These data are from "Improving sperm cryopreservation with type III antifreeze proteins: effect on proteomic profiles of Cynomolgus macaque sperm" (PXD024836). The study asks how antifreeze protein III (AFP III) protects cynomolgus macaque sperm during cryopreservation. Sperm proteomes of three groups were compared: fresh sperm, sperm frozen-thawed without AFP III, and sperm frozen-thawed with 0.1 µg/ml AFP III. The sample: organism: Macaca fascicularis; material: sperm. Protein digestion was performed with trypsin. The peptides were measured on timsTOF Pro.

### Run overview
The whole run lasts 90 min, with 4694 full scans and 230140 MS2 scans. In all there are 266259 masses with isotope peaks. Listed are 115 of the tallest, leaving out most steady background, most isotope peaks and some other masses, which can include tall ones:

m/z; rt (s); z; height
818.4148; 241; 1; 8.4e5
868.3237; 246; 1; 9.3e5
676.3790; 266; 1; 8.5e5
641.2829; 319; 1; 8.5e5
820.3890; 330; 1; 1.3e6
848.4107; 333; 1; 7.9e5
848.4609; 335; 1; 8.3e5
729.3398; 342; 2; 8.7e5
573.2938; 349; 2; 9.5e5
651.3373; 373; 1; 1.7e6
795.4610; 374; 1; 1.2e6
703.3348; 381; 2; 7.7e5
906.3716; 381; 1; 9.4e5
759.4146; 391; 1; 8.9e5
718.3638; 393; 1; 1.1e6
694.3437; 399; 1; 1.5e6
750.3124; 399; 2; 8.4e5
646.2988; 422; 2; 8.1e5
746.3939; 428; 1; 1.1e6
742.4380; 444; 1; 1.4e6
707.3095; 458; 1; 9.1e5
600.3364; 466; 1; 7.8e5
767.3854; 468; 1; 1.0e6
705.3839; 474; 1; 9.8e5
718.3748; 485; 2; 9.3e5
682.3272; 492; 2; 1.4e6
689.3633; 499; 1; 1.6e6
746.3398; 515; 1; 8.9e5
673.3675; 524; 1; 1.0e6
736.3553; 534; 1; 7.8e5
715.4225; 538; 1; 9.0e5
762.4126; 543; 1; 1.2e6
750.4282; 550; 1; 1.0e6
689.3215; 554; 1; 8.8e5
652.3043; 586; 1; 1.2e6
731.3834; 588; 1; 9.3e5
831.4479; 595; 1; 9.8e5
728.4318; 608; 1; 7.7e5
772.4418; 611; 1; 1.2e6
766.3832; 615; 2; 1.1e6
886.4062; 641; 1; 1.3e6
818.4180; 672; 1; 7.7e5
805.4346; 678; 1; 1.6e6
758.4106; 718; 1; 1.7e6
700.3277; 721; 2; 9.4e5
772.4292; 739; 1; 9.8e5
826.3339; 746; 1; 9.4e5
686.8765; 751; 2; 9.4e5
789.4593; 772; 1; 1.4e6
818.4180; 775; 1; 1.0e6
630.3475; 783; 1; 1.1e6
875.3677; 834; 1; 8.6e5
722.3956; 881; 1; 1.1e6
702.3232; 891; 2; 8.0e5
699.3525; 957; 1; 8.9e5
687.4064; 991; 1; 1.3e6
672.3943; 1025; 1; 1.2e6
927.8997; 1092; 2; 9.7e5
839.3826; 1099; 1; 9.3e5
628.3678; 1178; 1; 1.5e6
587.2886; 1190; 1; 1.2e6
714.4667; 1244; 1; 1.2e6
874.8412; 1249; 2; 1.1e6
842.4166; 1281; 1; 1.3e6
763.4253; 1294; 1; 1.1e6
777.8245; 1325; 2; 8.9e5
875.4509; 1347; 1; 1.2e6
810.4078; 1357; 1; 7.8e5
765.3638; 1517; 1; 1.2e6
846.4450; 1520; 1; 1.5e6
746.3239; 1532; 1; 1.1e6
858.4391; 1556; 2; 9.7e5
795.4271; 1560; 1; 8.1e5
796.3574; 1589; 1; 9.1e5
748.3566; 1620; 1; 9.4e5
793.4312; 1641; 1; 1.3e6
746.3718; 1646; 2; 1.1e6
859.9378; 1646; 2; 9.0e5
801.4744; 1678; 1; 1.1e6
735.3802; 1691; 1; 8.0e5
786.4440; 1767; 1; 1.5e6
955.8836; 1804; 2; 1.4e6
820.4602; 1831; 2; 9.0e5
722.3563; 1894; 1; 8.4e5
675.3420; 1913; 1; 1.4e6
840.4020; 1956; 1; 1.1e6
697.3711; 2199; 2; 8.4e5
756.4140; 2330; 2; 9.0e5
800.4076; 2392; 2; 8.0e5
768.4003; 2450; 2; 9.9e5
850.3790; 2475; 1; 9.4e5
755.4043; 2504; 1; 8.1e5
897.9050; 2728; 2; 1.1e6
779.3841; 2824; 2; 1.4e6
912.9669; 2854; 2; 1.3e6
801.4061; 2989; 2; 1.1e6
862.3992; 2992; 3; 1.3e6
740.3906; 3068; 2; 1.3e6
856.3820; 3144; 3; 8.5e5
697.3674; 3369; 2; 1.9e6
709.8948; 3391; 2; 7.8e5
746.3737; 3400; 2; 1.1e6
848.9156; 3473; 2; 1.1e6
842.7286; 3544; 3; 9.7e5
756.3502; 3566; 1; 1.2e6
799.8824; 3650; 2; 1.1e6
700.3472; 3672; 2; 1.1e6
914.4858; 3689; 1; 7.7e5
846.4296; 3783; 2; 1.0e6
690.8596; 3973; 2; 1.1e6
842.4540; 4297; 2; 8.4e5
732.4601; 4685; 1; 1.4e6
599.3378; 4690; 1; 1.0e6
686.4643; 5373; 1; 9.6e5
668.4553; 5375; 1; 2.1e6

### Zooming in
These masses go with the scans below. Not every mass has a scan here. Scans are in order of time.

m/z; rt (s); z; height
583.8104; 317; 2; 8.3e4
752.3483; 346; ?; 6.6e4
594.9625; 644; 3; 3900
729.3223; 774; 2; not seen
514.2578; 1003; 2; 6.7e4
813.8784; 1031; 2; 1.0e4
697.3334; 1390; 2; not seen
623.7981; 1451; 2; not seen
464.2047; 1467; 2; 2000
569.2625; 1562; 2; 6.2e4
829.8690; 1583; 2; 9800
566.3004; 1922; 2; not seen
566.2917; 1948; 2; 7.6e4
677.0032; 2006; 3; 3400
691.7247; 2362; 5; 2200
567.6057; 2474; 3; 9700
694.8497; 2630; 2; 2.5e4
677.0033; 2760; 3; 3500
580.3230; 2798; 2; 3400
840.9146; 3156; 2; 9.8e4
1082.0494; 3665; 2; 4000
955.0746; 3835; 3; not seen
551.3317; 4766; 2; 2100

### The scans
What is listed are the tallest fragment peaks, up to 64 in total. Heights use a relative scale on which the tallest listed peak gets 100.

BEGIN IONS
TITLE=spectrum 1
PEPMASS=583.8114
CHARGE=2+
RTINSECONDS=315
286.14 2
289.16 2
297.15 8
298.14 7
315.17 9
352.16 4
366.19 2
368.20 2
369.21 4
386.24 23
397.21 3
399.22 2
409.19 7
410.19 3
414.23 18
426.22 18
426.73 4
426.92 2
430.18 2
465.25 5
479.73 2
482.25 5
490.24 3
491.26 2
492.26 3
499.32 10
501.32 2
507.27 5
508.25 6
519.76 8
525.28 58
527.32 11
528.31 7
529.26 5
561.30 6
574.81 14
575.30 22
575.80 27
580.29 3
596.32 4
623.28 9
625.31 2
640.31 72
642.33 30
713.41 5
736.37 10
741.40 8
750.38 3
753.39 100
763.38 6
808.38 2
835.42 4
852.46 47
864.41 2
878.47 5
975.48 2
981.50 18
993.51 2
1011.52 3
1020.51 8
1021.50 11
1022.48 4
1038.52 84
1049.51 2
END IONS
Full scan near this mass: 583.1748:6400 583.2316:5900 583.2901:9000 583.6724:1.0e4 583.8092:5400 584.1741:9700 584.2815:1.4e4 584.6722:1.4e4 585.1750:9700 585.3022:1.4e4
First choice: KGEVIDVHNR
Certainty: 0.99
Ion assignments: y6 (753.39); y9 (1038.52); y5 (640.31); y4 (525.28); y7 (852.46); b6 (642.33); precursor-NH3++ M+1 (575.80); a4 (386.24); precursor-NH3++ (575.30); y3 (426.22); b4 (414.23); y8 (981.50); precursor-H2O++ (574.81); b5 (527.32); y9-NH3 (1021.50); a5 (499.32); y6-NH3 (736.37); b3 (315.17); y5-NH3 (623.28); b3-H2O (297.15); y9++ (519.76); y9-H2O (1020.51); b7 (741.40); y3-NH3 (409.19); b3-NH3 (298.14); y4-NH3 (508.25); b8 (878.47); y8-H2O++ (482.25); a7 (713.41); y4-H2O (507.27); y7-NH3 (835.42); y7++ (426.73); internal-DVH (352.16); b4-NH3 (397.21); y8++ (491.26); b6-NH3 (625.31); y2 (289.16); b9-NH3 (975.48)

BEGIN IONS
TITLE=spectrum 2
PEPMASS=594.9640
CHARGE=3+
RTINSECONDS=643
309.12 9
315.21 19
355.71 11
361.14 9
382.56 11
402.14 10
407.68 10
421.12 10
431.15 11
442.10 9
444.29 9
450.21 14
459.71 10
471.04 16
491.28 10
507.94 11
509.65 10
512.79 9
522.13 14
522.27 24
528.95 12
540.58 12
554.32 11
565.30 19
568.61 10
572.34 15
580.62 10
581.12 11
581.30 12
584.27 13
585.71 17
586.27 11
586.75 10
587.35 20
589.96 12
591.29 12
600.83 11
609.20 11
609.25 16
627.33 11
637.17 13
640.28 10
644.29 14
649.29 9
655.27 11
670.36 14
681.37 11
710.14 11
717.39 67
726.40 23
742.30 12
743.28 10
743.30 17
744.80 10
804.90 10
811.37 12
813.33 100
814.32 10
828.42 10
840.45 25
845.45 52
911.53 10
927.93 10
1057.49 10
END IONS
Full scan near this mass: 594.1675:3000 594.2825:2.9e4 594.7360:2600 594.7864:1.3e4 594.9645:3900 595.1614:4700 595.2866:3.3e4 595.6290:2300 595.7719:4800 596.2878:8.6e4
First choice: SDSHLSDALNK[Carbamyl]EKPAK
Certainty: 0.35
Ion assignments: b8 (813.33); y7-NH3 (840.45); y6-NH3 (726.40); y3 (315.21); y5 (572.34); y12-NH3++ (670.36); b7 (742.30); y5-H2O (554.32); y9-NH3++ (512.79)

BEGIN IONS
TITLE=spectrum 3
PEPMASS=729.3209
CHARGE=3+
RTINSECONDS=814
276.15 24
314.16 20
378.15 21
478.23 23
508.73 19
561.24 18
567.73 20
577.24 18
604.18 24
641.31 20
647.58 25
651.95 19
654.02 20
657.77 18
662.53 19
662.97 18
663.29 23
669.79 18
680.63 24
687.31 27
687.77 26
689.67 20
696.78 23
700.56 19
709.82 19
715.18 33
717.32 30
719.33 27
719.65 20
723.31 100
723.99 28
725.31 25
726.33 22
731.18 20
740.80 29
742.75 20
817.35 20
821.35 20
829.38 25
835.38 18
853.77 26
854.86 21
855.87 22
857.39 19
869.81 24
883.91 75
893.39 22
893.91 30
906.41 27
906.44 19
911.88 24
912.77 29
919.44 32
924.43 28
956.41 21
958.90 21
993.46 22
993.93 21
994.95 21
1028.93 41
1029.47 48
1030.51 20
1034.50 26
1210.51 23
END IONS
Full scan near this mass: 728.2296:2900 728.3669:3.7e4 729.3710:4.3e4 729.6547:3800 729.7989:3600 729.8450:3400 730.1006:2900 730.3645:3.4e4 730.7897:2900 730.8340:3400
First choice: EAAEEAEREHQEAVEMAEK
Certainty: 0.90
Ion assignments: precursor-H2O+++ (723.31); y9 (1034.50); y2 (276.15); b16-NH3++ (911.88); y4 (478.23); b12-NH3++ (696.78); y15++ (893.39); y17++ (993.46); y8 (906.44)

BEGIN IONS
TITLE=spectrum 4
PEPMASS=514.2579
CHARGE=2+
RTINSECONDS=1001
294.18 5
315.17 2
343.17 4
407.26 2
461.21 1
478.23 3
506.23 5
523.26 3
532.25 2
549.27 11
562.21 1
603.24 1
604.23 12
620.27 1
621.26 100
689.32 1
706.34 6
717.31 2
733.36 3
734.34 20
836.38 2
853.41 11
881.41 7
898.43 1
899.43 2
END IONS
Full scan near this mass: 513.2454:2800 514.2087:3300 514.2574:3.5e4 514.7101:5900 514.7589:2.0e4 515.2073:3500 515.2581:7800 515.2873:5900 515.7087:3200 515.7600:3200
First choice: RGEYDIFK
Certainty: 0.99
Ion assignments: b5 (621.26); b6 (734.34); b5-NH3 (604.23); y7-H2O (853.41); b7 (881.41); a6 (706.34); y2 (294.18); b4 (506.23); b3 (343.17); a4 (478.23); y3 (407.26); a3 (315.17); b6-NH3 (717.31); b5-H2O (603.24)

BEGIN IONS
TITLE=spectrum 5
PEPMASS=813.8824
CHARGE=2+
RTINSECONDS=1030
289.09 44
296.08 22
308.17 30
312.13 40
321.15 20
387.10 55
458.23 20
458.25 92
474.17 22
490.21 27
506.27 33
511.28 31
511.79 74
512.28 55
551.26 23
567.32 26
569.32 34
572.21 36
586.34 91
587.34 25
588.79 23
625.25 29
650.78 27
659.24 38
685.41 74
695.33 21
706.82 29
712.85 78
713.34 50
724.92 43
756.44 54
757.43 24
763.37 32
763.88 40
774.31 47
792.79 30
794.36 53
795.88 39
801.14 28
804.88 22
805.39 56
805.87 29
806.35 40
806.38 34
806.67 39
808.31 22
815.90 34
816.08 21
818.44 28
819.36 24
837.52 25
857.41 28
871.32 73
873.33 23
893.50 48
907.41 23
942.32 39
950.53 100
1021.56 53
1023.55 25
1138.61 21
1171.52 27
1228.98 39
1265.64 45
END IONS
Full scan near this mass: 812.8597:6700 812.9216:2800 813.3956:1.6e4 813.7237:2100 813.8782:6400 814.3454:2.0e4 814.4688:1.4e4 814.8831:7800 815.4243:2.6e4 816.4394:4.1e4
First choice: TTC[Carbamidomethyl]QDAGHAVKPWR
Certainty: 0.99
Ion assignments: y8 (950.53); y3 (458.25); y4 (586.34); y12++ (712.85); y5 (685.41); b8 (871.32); precursor-NH3++ (805.39); y6 (756.44); y9 (1021.56); y7 (893.50); y13++ M+1 (763.88); b6-H2O (659.24); y4-NH3 (569.32); y13++ (763.37); y9++ (511.28); internal-HAV (308.17); b4-NH3 (474.17); precursor-H2O++ (804.88)

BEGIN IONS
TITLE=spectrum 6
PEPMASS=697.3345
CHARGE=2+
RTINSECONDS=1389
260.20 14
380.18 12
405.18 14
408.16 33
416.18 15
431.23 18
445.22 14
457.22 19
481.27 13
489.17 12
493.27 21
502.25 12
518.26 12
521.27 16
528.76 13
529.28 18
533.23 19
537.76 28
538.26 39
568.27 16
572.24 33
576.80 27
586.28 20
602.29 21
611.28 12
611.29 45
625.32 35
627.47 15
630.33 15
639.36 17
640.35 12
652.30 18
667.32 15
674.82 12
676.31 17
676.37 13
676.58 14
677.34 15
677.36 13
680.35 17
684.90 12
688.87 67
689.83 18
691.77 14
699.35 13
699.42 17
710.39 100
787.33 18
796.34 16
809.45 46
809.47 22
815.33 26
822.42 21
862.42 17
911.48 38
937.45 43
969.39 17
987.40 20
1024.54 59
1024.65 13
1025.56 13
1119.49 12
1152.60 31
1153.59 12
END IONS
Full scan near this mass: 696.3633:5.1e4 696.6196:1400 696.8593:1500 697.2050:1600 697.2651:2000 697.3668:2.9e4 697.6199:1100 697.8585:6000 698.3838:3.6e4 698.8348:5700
First choice: TAFHDNEATFLK
Certainty: 0.99
Ion assignments: y10++ (611.29); y8 (937.45); b7++ (408.16); b5 (572.24); y9++ (537.76); b7 (815.33); y7 (822.42); y10-H2O++ (602.29); b9 (987.40); b4 (457.22); b9-H2O (969.39); y2 (260.20); y9-H2O++ (528.76)

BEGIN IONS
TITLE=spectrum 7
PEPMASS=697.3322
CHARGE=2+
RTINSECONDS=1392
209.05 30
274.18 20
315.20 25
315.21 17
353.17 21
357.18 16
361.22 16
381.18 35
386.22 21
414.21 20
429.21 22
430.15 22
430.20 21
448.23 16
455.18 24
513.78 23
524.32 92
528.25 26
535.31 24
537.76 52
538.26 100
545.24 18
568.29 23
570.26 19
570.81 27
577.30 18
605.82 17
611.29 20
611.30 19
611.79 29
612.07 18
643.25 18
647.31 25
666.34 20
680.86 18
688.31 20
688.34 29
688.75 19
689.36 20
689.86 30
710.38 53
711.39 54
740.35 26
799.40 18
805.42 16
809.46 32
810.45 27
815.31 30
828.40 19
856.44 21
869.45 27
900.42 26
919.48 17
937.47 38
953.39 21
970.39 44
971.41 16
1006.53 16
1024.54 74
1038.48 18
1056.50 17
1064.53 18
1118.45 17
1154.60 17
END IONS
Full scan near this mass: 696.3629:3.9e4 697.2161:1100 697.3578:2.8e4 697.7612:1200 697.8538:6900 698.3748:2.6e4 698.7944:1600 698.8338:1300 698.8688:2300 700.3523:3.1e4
The same precursor as scan 6 and at about the same time. Recurring here: that scan's y8, y9++ and y10++.
First choice: TAFHDNEATFLK
Certainty: 0.65
Ion assignments: y9++ (537.76); b9-NH3 (970.39); y8 (937.47); precursor-H2O++ (688.34); y10++ (611.30); y9-H2O (1056.50); y7-NH3 (805.42)

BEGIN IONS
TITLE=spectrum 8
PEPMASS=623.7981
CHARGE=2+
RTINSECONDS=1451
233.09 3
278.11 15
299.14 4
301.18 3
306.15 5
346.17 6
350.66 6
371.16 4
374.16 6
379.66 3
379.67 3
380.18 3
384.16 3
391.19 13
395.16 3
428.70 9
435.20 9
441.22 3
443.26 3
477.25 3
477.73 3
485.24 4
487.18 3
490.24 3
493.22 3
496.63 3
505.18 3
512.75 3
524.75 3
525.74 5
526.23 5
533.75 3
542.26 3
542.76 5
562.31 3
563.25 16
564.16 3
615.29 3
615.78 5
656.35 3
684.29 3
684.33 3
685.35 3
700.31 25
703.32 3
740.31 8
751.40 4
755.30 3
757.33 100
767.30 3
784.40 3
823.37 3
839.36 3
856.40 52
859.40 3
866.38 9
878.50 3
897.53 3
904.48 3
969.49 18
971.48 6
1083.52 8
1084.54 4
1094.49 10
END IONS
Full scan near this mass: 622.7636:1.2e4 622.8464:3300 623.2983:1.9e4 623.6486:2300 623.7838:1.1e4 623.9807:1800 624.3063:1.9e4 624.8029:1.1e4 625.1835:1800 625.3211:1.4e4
First choice: YNLVGHQEMR
Certainty: 0.99
Ion assignments: y6 (757.33); y7 (856.40); y5 (700.31); y8 (969.49); y4 (563.25); b2 (278.11); b3 (391.19); y3 (435.20); y7++ (428.70); y6-NH3 (740.31); y9 (1083.52); y5++ (350.66); b3-NH3 (374.16); y2 (306.15); y8++ (485.24); internal-HQE (395.16); b6 (684.33); y9++ (542.26); y7-NH3 (839.36); y9-NH3++ (533.75); precursor-NH3++ (615.29)

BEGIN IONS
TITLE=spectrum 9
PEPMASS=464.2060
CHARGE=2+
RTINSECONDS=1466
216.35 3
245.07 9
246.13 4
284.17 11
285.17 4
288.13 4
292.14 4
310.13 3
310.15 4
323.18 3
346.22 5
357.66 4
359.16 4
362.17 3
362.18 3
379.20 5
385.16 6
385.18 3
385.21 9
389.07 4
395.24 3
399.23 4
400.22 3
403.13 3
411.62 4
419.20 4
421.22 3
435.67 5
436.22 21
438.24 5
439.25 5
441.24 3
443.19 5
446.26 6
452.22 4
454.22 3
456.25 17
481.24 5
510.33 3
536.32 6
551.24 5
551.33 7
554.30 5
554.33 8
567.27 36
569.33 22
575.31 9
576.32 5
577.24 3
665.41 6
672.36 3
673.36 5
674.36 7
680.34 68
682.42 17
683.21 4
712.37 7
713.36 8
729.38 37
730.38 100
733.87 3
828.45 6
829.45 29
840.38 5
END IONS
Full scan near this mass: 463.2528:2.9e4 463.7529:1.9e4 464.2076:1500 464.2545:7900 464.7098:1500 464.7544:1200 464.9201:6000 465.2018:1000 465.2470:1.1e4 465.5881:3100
First choice: SC[Carbamidomethyl]LMGFGR
Certainty: 0.99
Ion assignments: y6 (680.34); y5 (567.27); y4 (436.22); y7 (840.38); y3 (379.20); y4-NH3 (419.20); y3-NH3 (362.18)

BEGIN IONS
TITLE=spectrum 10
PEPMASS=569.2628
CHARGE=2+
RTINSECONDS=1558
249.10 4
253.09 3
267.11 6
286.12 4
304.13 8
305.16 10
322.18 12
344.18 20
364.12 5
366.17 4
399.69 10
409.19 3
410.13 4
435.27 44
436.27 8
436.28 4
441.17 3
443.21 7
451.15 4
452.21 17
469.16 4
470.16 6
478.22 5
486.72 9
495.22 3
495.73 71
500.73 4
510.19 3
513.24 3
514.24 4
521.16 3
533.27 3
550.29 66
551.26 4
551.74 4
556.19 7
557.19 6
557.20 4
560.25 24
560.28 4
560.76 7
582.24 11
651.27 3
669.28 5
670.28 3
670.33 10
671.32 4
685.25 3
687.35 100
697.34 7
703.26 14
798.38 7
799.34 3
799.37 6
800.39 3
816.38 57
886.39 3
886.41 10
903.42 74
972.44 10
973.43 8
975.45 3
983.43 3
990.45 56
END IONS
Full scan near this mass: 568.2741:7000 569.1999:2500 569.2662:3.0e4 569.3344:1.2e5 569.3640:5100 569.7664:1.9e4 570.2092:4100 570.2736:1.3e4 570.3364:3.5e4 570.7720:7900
First choice: FSSEHDIFR
Certainty: 0.99
Ion assignments: y5 (687.35); y7 (903.42); y8++ (495.73); y4 (550.29); y6 (816.38); y8 (990.45); y3 (435.27); y5++ (344.18); y7++ (452.21); b6 (703.26); y2 (322.18); y2-NH3 (305.16); y8-H2O (972.44); y6-H2O++ (399.69); y8-H2O++ (486.72); b3-H2O (304.13); y8-NH3 (973.43); y7-H2O++ (443.21); y6-H2O (798.38); y6-NH3 (799.37); internal-EH (267.11); internal-HDI (366.17); internal-EH-H2O (249.10); internal-SSEH (441.17); b6-H2O (685.25); y4-NH3 (533.27); internal-HD (253.09); internal-EHDI (495.22); internal-HDIF (513.24)

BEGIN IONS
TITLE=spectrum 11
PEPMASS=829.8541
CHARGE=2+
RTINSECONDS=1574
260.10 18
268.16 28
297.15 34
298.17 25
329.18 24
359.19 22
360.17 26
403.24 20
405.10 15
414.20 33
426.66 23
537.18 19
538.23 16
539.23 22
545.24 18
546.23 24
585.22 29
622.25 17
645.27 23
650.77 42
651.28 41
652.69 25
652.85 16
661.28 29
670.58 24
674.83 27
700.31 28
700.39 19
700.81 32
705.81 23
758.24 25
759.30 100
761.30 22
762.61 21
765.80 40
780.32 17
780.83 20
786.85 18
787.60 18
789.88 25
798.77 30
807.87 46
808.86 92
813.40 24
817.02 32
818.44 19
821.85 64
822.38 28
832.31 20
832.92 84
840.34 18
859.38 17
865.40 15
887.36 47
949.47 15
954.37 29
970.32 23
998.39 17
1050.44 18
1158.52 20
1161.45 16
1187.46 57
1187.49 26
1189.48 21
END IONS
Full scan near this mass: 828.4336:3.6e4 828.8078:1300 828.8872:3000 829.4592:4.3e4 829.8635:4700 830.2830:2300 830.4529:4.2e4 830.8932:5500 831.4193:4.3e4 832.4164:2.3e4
First choice: VC[Carbamidomethyl]VLGDQQHC[Carbamidomethyl]DEAK
Certainty: 0.90
Ion assignments: y6 (759.30); y10 (1187.46); y7 (887.36); y12++ M+1 (700.81); y12++ (700.31); y13++ M+1 (780.83); y8-NH3 (998.39); y13++ (780.32); y5 (622.25)

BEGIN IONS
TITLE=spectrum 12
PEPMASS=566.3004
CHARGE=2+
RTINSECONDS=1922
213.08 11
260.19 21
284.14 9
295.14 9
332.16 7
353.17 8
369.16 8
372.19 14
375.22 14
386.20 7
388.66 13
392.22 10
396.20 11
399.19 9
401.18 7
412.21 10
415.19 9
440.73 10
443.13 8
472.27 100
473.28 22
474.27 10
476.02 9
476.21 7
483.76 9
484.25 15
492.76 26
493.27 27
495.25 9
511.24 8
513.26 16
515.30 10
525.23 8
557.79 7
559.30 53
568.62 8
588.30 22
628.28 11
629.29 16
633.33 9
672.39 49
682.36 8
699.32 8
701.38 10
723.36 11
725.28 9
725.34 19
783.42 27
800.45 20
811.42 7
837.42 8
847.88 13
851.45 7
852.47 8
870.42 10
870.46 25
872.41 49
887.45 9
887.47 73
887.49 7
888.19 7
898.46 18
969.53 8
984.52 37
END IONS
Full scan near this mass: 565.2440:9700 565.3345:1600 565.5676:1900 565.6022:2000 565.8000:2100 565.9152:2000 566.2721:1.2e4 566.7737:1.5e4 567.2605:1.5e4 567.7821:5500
First choice: FPSQLSPDLK
Certainty: 0.99
Ion assignments: y4 (472.27); y8 (887.47); y5 (559.30); y6 (672.39); b8 (872.41); y9 (984.52); y7-NH3 (783.42); y9++ M+1 (493.27); y9++ (492.76); y8-NH3 (870.46); y2 (260.19); y7 (800.45); y9-NH3++ (484.25); y3 (375.22); y7-NH3++ (392.22); y9-H2O++ (483.76); b3 (332.16); precursor-NH3++ (557.79)

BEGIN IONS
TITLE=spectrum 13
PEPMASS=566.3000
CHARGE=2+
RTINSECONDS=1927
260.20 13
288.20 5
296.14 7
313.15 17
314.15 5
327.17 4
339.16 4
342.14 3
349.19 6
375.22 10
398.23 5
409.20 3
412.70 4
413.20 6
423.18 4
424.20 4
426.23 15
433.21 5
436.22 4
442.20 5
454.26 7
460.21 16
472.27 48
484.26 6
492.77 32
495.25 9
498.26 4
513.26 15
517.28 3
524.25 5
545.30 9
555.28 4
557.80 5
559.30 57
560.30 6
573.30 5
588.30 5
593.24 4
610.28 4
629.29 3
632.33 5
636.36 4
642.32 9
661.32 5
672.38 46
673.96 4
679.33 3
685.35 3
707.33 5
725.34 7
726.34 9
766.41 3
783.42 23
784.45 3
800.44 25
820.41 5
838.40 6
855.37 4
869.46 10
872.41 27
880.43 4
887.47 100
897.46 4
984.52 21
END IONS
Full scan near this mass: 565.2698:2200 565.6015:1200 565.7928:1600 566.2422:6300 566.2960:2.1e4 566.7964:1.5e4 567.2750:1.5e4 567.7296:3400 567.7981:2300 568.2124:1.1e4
Same precursor as scan 12 and at about the same time. Shared peaks include that scan's y3, y4, y5, y6, y7, y8, y9 and y9++.
First choice: FPSQLSPDLK
Certainty: 0.99
Ion assignments: y8 (887.47); y5 (559.30); y4 (472.27); y6 (672.38); y9++ (492.77); b8 (872.41); y7 (800.44); y7-NH3 (783.42); y9 (984.52); internal-PSQ (313.15); b4 (460.21); internal-PSQL (426.23); internal-PSQLS (513.26); y2 (260.20); y3 (375.22); y8-H2O (869.46); a5 (545.30); b6-H2O (642.32); y4-H2O (454.26); internal-LSPD (413.20); y9-NH3++ (484.26); b4-H2O (442.20); b5 (573.30); b3-H2O (314.15); precursor-NH3++ (557.80); b8-NH3 (855.37)

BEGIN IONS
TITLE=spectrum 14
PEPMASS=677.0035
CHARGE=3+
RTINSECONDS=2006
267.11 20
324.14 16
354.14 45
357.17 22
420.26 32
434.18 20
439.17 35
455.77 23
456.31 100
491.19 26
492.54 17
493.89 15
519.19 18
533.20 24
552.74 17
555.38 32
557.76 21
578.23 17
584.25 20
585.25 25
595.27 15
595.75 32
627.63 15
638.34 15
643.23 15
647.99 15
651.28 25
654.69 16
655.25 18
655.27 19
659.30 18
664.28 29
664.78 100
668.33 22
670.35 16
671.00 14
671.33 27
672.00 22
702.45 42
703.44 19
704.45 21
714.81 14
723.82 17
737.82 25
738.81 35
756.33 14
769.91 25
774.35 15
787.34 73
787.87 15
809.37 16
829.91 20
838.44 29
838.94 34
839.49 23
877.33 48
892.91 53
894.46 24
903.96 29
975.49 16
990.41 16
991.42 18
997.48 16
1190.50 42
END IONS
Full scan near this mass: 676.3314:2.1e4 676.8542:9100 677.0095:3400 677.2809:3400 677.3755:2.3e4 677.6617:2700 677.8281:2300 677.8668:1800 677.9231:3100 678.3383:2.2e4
First choice: SHEHSPSDLEAHFVPLVK
Certainty: 0.99
Ion assignments: y4 (456.31); b14++ (787.34); b8 (877.33); b3 (354.14); y6 (702.45); b11 (1190.50); b8++ (439.17); y15++ M+1 (838.94); y5 (555.38); y7++ (420.26); b11++ (595.75); b12++ (664.28); y15++ (838.44); precursor-NH3+++ (671.33); b4 (491.19); b13++ (737.82); y14++ (769.91); y16-NH3++ (894.46); y7 (839.49); y8++ (455.77); y15-NH3++ (829.91); internal-HE (267.11); b12-H2O++ (655.27); b9 M+1 (991.42); b5 (578.23); b9 (990.41); precursor-H2O+++ (671.00)

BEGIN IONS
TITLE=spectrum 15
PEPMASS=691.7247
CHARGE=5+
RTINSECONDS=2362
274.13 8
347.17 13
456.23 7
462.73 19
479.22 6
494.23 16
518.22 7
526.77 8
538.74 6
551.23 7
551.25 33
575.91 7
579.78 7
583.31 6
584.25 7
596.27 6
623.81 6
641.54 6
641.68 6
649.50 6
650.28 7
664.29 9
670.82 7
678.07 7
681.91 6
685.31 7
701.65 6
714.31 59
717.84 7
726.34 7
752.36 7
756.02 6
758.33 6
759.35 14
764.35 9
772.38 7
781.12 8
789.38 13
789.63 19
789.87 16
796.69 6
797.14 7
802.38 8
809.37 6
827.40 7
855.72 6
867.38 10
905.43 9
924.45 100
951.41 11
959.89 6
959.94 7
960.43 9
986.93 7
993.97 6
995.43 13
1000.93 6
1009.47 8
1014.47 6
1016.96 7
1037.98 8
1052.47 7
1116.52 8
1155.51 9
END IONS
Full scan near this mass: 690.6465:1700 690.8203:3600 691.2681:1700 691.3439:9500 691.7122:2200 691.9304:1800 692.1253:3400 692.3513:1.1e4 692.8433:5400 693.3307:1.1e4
First choice: NWAGTGHSLQQVTGHDHYNADLKPIYGFN[Deamidated]GR
Certainty: 0.85
Ion assignments: b9 (924.45); y6 (714.31); y5 (551.25); b9++ (462.73); y4 (494.23); y3 (347.17); b18++ (995.43); y9++ (526.77); y18++ (1037.98); y17++ (1009.47); b18-NH3++ (986.93); y7 (827.40); b10-NH3++ (518.22); b10 (1052.47); y10++ (583.31)

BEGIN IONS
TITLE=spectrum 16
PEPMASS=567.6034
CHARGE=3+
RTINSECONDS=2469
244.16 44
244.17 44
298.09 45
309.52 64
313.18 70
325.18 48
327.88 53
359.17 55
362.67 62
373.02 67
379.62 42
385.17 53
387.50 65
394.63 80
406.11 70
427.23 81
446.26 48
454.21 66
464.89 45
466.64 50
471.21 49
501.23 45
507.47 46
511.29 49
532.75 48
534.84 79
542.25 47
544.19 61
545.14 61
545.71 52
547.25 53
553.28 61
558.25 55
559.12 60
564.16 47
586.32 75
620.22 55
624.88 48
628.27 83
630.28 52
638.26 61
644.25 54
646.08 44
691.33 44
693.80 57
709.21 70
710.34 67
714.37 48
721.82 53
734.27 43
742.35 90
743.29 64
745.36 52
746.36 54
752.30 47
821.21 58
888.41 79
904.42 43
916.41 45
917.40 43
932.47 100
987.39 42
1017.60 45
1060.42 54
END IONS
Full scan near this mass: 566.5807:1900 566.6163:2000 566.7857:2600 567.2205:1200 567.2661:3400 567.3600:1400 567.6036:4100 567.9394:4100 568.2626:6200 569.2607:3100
First choice: PNIFC[Carbamidomethyl]HFAQGIGDPK
Certainty: 0.98
Ion assignments: y9 (932.47); a7 (888.41); y6 (586.32); b9++ (558.25); b6++ (385.17); y13++ (745.36); y5-H2O (511.29); b3 (325.18); y7 (714.37); b6-NH3 (752.30); b7 (916.41); y2 (244.17)

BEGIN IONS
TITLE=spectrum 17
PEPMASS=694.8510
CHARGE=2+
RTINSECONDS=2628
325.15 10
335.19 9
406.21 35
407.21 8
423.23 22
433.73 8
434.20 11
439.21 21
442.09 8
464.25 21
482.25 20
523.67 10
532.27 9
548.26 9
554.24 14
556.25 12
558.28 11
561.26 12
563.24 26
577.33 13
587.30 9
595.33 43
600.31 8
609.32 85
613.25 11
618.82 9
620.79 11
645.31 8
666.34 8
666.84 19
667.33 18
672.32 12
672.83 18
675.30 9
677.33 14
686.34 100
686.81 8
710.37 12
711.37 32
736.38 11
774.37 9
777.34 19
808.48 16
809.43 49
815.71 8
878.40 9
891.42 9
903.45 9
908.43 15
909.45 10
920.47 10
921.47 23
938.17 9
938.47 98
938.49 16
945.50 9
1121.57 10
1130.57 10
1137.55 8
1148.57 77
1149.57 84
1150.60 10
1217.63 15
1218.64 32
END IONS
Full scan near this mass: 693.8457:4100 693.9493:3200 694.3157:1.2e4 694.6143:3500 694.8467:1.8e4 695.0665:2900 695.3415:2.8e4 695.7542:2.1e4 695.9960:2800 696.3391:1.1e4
First choice: GNPT[Dehydrated]VEVDLFTSK
Certainty: 0.85
Ion assignments: precursor-NH3++ (686.34); y11++ (609.32); y7 (809.43); y5 (595.33); b6-NH3 (563.24); y8-NH3 (921.47); y4-H2O (464.25); y4 (482.25); b8-NH3 (777.34); y8 (938.49); y11 (1217.63); y5-H2O (577.33); y6 (710.37); b5-NH3 (434.20); y8-H2O (920.47); y3 (335.19); y11-H2O++ (600.31); y12++ (666.34); b11-H2O (1137.55)

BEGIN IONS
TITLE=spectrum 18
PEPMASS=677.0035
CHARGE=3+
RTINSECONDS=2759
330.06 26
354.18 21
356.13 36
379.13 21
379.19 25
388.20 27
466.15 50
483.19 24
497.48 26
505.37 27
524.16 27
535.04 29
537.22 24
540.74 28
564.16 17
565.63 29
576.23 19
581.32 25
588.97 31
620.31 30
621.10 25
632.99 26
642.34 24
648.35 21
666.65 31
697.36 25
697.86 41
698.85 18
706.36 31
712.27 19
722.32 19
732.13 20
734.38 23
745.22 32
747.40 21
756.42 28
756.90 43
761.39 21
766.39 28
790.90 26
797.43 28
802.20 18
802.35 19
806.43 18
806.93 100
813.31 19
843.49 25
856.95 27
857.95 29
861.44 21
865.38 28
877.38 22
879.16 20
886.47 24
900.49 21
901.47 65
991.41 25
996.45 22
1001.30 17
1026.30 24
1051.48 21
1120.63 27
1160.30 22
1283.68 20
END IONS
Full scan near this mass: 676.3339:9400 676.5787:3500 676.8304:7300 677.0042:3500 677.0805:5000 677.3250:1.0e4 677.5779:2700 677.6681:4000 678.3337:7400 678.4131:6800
First choice: DNSTTVQYAGLLHHLTMK
Certainty: 0.70
Ion assignments: y12-NH3++ (697.86); y12++ (706.36); y6 (766.39); y14-H2O++ (797.43); y15++ (856.95); y10 (1120.63); y3 (379.19); y12-H2O++ (697.36); y11++ (642.34); y13-NH3++ (747.40); y11 (1283.68); y14++ (806.43)

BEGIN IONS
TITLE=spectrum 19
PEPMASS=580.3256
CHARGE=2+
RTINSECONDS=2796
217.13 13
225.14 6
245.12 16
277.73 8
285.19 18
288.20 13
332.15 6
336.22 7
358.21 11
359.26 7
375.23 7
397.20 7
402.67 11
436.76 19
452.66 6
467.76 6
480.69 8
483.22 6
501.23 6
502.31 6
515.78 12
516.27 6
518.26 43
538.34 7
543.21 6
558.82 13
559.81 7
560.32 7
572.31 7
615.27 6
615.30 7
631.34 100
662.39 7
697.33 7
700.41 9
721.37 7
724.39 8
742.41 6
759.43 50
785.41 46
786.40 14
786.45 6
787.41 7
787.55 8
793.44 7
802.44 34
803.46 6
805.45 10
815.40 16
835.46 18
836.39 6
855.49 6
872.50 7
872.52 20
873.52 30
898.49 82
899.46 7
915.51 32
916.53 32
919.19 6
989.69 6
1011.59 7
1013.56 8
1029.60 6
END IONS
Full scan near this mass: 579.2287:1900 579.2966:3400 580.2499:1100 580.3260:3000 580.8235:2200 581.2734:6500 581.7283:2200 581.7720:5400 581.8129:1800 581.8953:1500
First choice: MILK[Carbamyl]IDDIR
Certainty: 0.55
Next best: [Carbamyl]-MILKIDDIR, probability 0.30
Ion assignments (best match): y5 (631.34); y7-NH3 (898.49); y6-NH3 (785.41); y4 (518.26); y6 (802.44); y7 (915.51); internal-LK[Carbamyl] (285.19); y2 (288.20); a2 (217.13); b3 (358.21); y8-NH3 (1011.59); y4-NH3 (501.23)

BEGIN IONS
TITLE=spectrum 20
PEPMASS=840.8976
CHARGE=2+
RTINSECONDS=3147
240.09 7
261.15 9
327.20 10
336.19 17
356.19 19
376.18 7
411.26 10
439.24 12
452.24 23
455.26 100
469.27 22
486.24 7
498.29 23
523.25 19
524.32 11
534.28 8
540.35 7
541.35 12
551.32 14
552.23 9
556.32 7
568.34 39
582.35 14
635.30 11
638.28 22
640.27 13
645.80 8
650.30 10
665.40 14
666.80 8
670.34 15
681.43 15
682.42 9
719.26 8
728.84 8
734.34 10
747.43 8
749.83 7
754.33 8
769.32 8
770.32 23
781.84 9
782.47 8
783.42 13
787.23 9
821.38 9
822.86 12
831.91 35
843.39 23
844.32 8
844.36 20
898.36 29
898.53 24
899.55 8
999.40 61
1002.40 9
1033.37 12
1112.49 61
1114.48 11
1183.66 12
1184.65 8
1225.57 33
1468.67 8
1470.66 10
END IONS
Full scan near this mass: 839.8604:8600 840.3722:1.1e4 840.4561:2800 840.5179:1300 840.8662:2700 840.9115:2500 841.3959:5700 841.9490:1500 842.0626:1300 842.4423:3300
First choice: VINQILTEMDGMSTK at M+1
Certainty: 0.90
Ion assignments: b4 (455.26); y9 (999.40); y10 (1112.49); b5 (568.34); precursor-NH3++ (831.91); y11 (1225.57); y8 (898.36); y7 M+1 (770.32); internal-INQI (469.27); y6 (638.28); y5 (523.25); b6 (681.43); b5-NH3 (551.32); a5 M+1 (541.35); y13++ (734.34); b3 (327.20); y7 (769.32); b7 (782.47); a5 (540.35)

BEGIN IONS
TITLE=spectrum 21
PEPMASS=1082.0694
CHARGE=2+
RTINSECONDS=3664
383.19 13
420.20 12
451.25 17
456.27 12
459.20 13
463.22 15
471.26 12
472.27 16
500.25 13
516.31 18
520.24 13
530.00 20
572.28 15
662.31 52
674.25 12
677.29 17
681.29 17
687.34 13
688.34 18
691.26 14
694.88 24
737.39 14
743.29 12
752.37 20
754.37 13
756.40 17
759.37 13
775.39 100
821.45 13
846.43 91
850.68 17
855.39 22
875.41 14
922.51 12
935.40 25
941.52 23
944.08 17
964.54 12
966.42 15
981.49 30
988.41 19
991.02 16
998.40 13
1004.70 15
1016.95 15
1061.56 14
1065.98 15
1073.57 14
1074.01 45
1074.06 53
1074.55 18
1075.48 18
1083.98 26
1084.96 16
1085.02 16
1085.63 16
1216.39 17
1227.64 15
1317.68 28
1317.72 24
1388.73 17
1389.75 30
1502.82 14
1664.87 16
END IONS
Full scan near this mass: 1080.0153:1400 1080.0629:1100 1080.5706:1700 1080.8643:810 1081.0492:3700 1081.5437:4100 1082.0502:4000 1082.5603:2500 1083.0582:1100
First choice: unknown

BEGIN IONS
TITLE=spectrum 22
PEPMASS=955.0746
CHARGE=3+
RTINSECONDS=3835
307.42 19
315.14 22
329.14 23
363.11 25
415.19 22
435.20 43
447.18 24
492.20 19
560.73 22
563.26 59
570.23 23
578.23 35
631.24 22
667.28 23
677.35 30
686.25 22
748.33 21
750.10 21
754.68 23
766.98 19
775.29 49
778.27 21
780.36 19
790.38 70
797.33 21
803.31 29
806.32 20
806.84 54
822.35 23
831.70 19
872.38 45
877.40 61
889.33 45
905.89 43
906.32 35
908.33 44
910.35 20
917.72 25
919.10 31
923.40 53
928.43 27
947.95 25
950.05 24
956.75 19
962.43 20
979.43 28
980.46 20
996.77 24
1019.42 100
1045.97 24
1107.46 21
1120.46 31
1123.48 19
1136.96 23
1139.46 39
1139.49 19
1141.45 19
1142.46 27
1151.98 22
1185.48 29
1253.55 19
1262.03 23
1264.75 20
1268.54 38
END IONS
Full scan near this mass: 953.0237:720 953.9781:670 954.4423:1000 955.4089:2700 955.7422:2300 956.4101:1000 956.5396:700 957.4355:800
First choice: EAQNTC[Carbamidomethyl]AMLTTFNEIDM[Oxidation]SNIQEMR
Certainty: 0.90
Ion assignments: b9 (1019.42); y6 (790.38); y7 (877.40); y4 (563.26); b7 (775.29); y14++ (872.38); y3 (435.20); y9 (1139.46); b8 (906.32); b10 (1120.46); y16++ (979.43); internal-C[Carbamidomethyl]AM (363.11); b3 (329.14); b6-H2O (686.25); internal-AQNT (415.19); y19-NH3++ (1151.98); y12++ (748.33); internal-TFNE (492.20)

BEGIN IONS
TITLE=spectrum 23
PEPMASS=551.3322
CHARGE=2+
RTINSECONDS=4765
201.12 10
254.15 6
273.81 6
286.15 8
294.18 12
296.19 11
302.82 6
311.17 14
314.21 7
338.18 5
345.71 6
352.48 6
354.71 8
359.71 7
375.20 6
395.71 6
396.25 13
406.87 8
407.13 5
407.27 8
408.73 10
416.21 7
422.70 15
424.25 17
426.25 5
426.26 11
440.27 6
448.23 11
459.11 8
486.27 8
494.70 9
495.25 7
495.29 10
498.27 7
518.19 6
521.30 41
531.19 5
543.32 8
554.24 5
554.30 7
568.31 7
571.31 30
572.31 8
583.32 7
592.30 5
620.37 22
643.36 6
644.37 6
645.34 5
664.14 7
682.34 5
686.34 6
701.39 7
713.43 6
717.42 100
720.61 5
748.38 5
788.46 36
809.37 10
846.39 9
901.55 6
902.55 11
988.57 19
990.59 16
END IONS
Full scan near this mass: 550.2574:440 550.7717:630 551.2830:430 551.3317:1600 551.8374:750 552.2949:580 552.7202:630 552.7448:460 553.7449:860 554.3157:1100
First choice: unknown

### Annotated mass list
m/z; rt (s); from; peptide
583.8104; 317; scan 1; KGEVIDVHNR
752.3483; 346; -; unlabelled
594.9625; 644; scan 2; SDSHLSDALNK[Carbamyl]EKPAK (only a guess)
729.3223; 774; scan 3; EAAEEAEREHQEAVEMAEK
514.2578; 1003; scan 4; RGEYDIFK
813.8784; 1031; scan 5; TTC[Carbamidomethyl]QDAGHAVKPWR
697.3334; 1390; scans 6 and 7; TAFHDNEATFLK
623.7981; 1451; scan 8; YNLVGHQEMR
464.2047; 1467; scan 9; SC[Carbamidomethyl]LMGFGR
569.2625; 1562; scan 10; FSSEHDIFR
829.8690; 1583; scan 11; VC[Carbamidomethyl]VLGDQQHC[Carbamidomethyl]DEAK
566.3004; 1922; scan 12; FPSQLSPDLK
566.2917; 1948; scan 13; FPSQLSPDLK
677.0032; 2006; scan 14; SHEHSPSDLEAHFVPLVK
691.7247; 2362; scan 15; NWAGTGHSLQQVTGHDHYNADLKPIYGFN[Deamidated]GR
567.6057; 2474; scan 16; PNIFC[Carbamidomethyl]HFAQGIGDPK
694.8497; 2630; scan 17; GNPT[Dehydrated]VEVDLFTSK
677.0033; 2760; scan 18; DNSTTVQYAGLLHHLTMK (uncertain)
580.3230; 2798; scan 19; MILK[Carbamyl]IDDIR (site uncertain)
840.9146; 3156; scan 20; VINQILTEMDGMSTK at M+1
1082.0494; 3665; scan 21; unlabelled
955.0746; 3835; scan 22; EAQNTC[Carbamidomethyl]AMLTTFNEIDM[Oxidation]SNIQEMR
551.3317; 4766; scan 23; unlabelled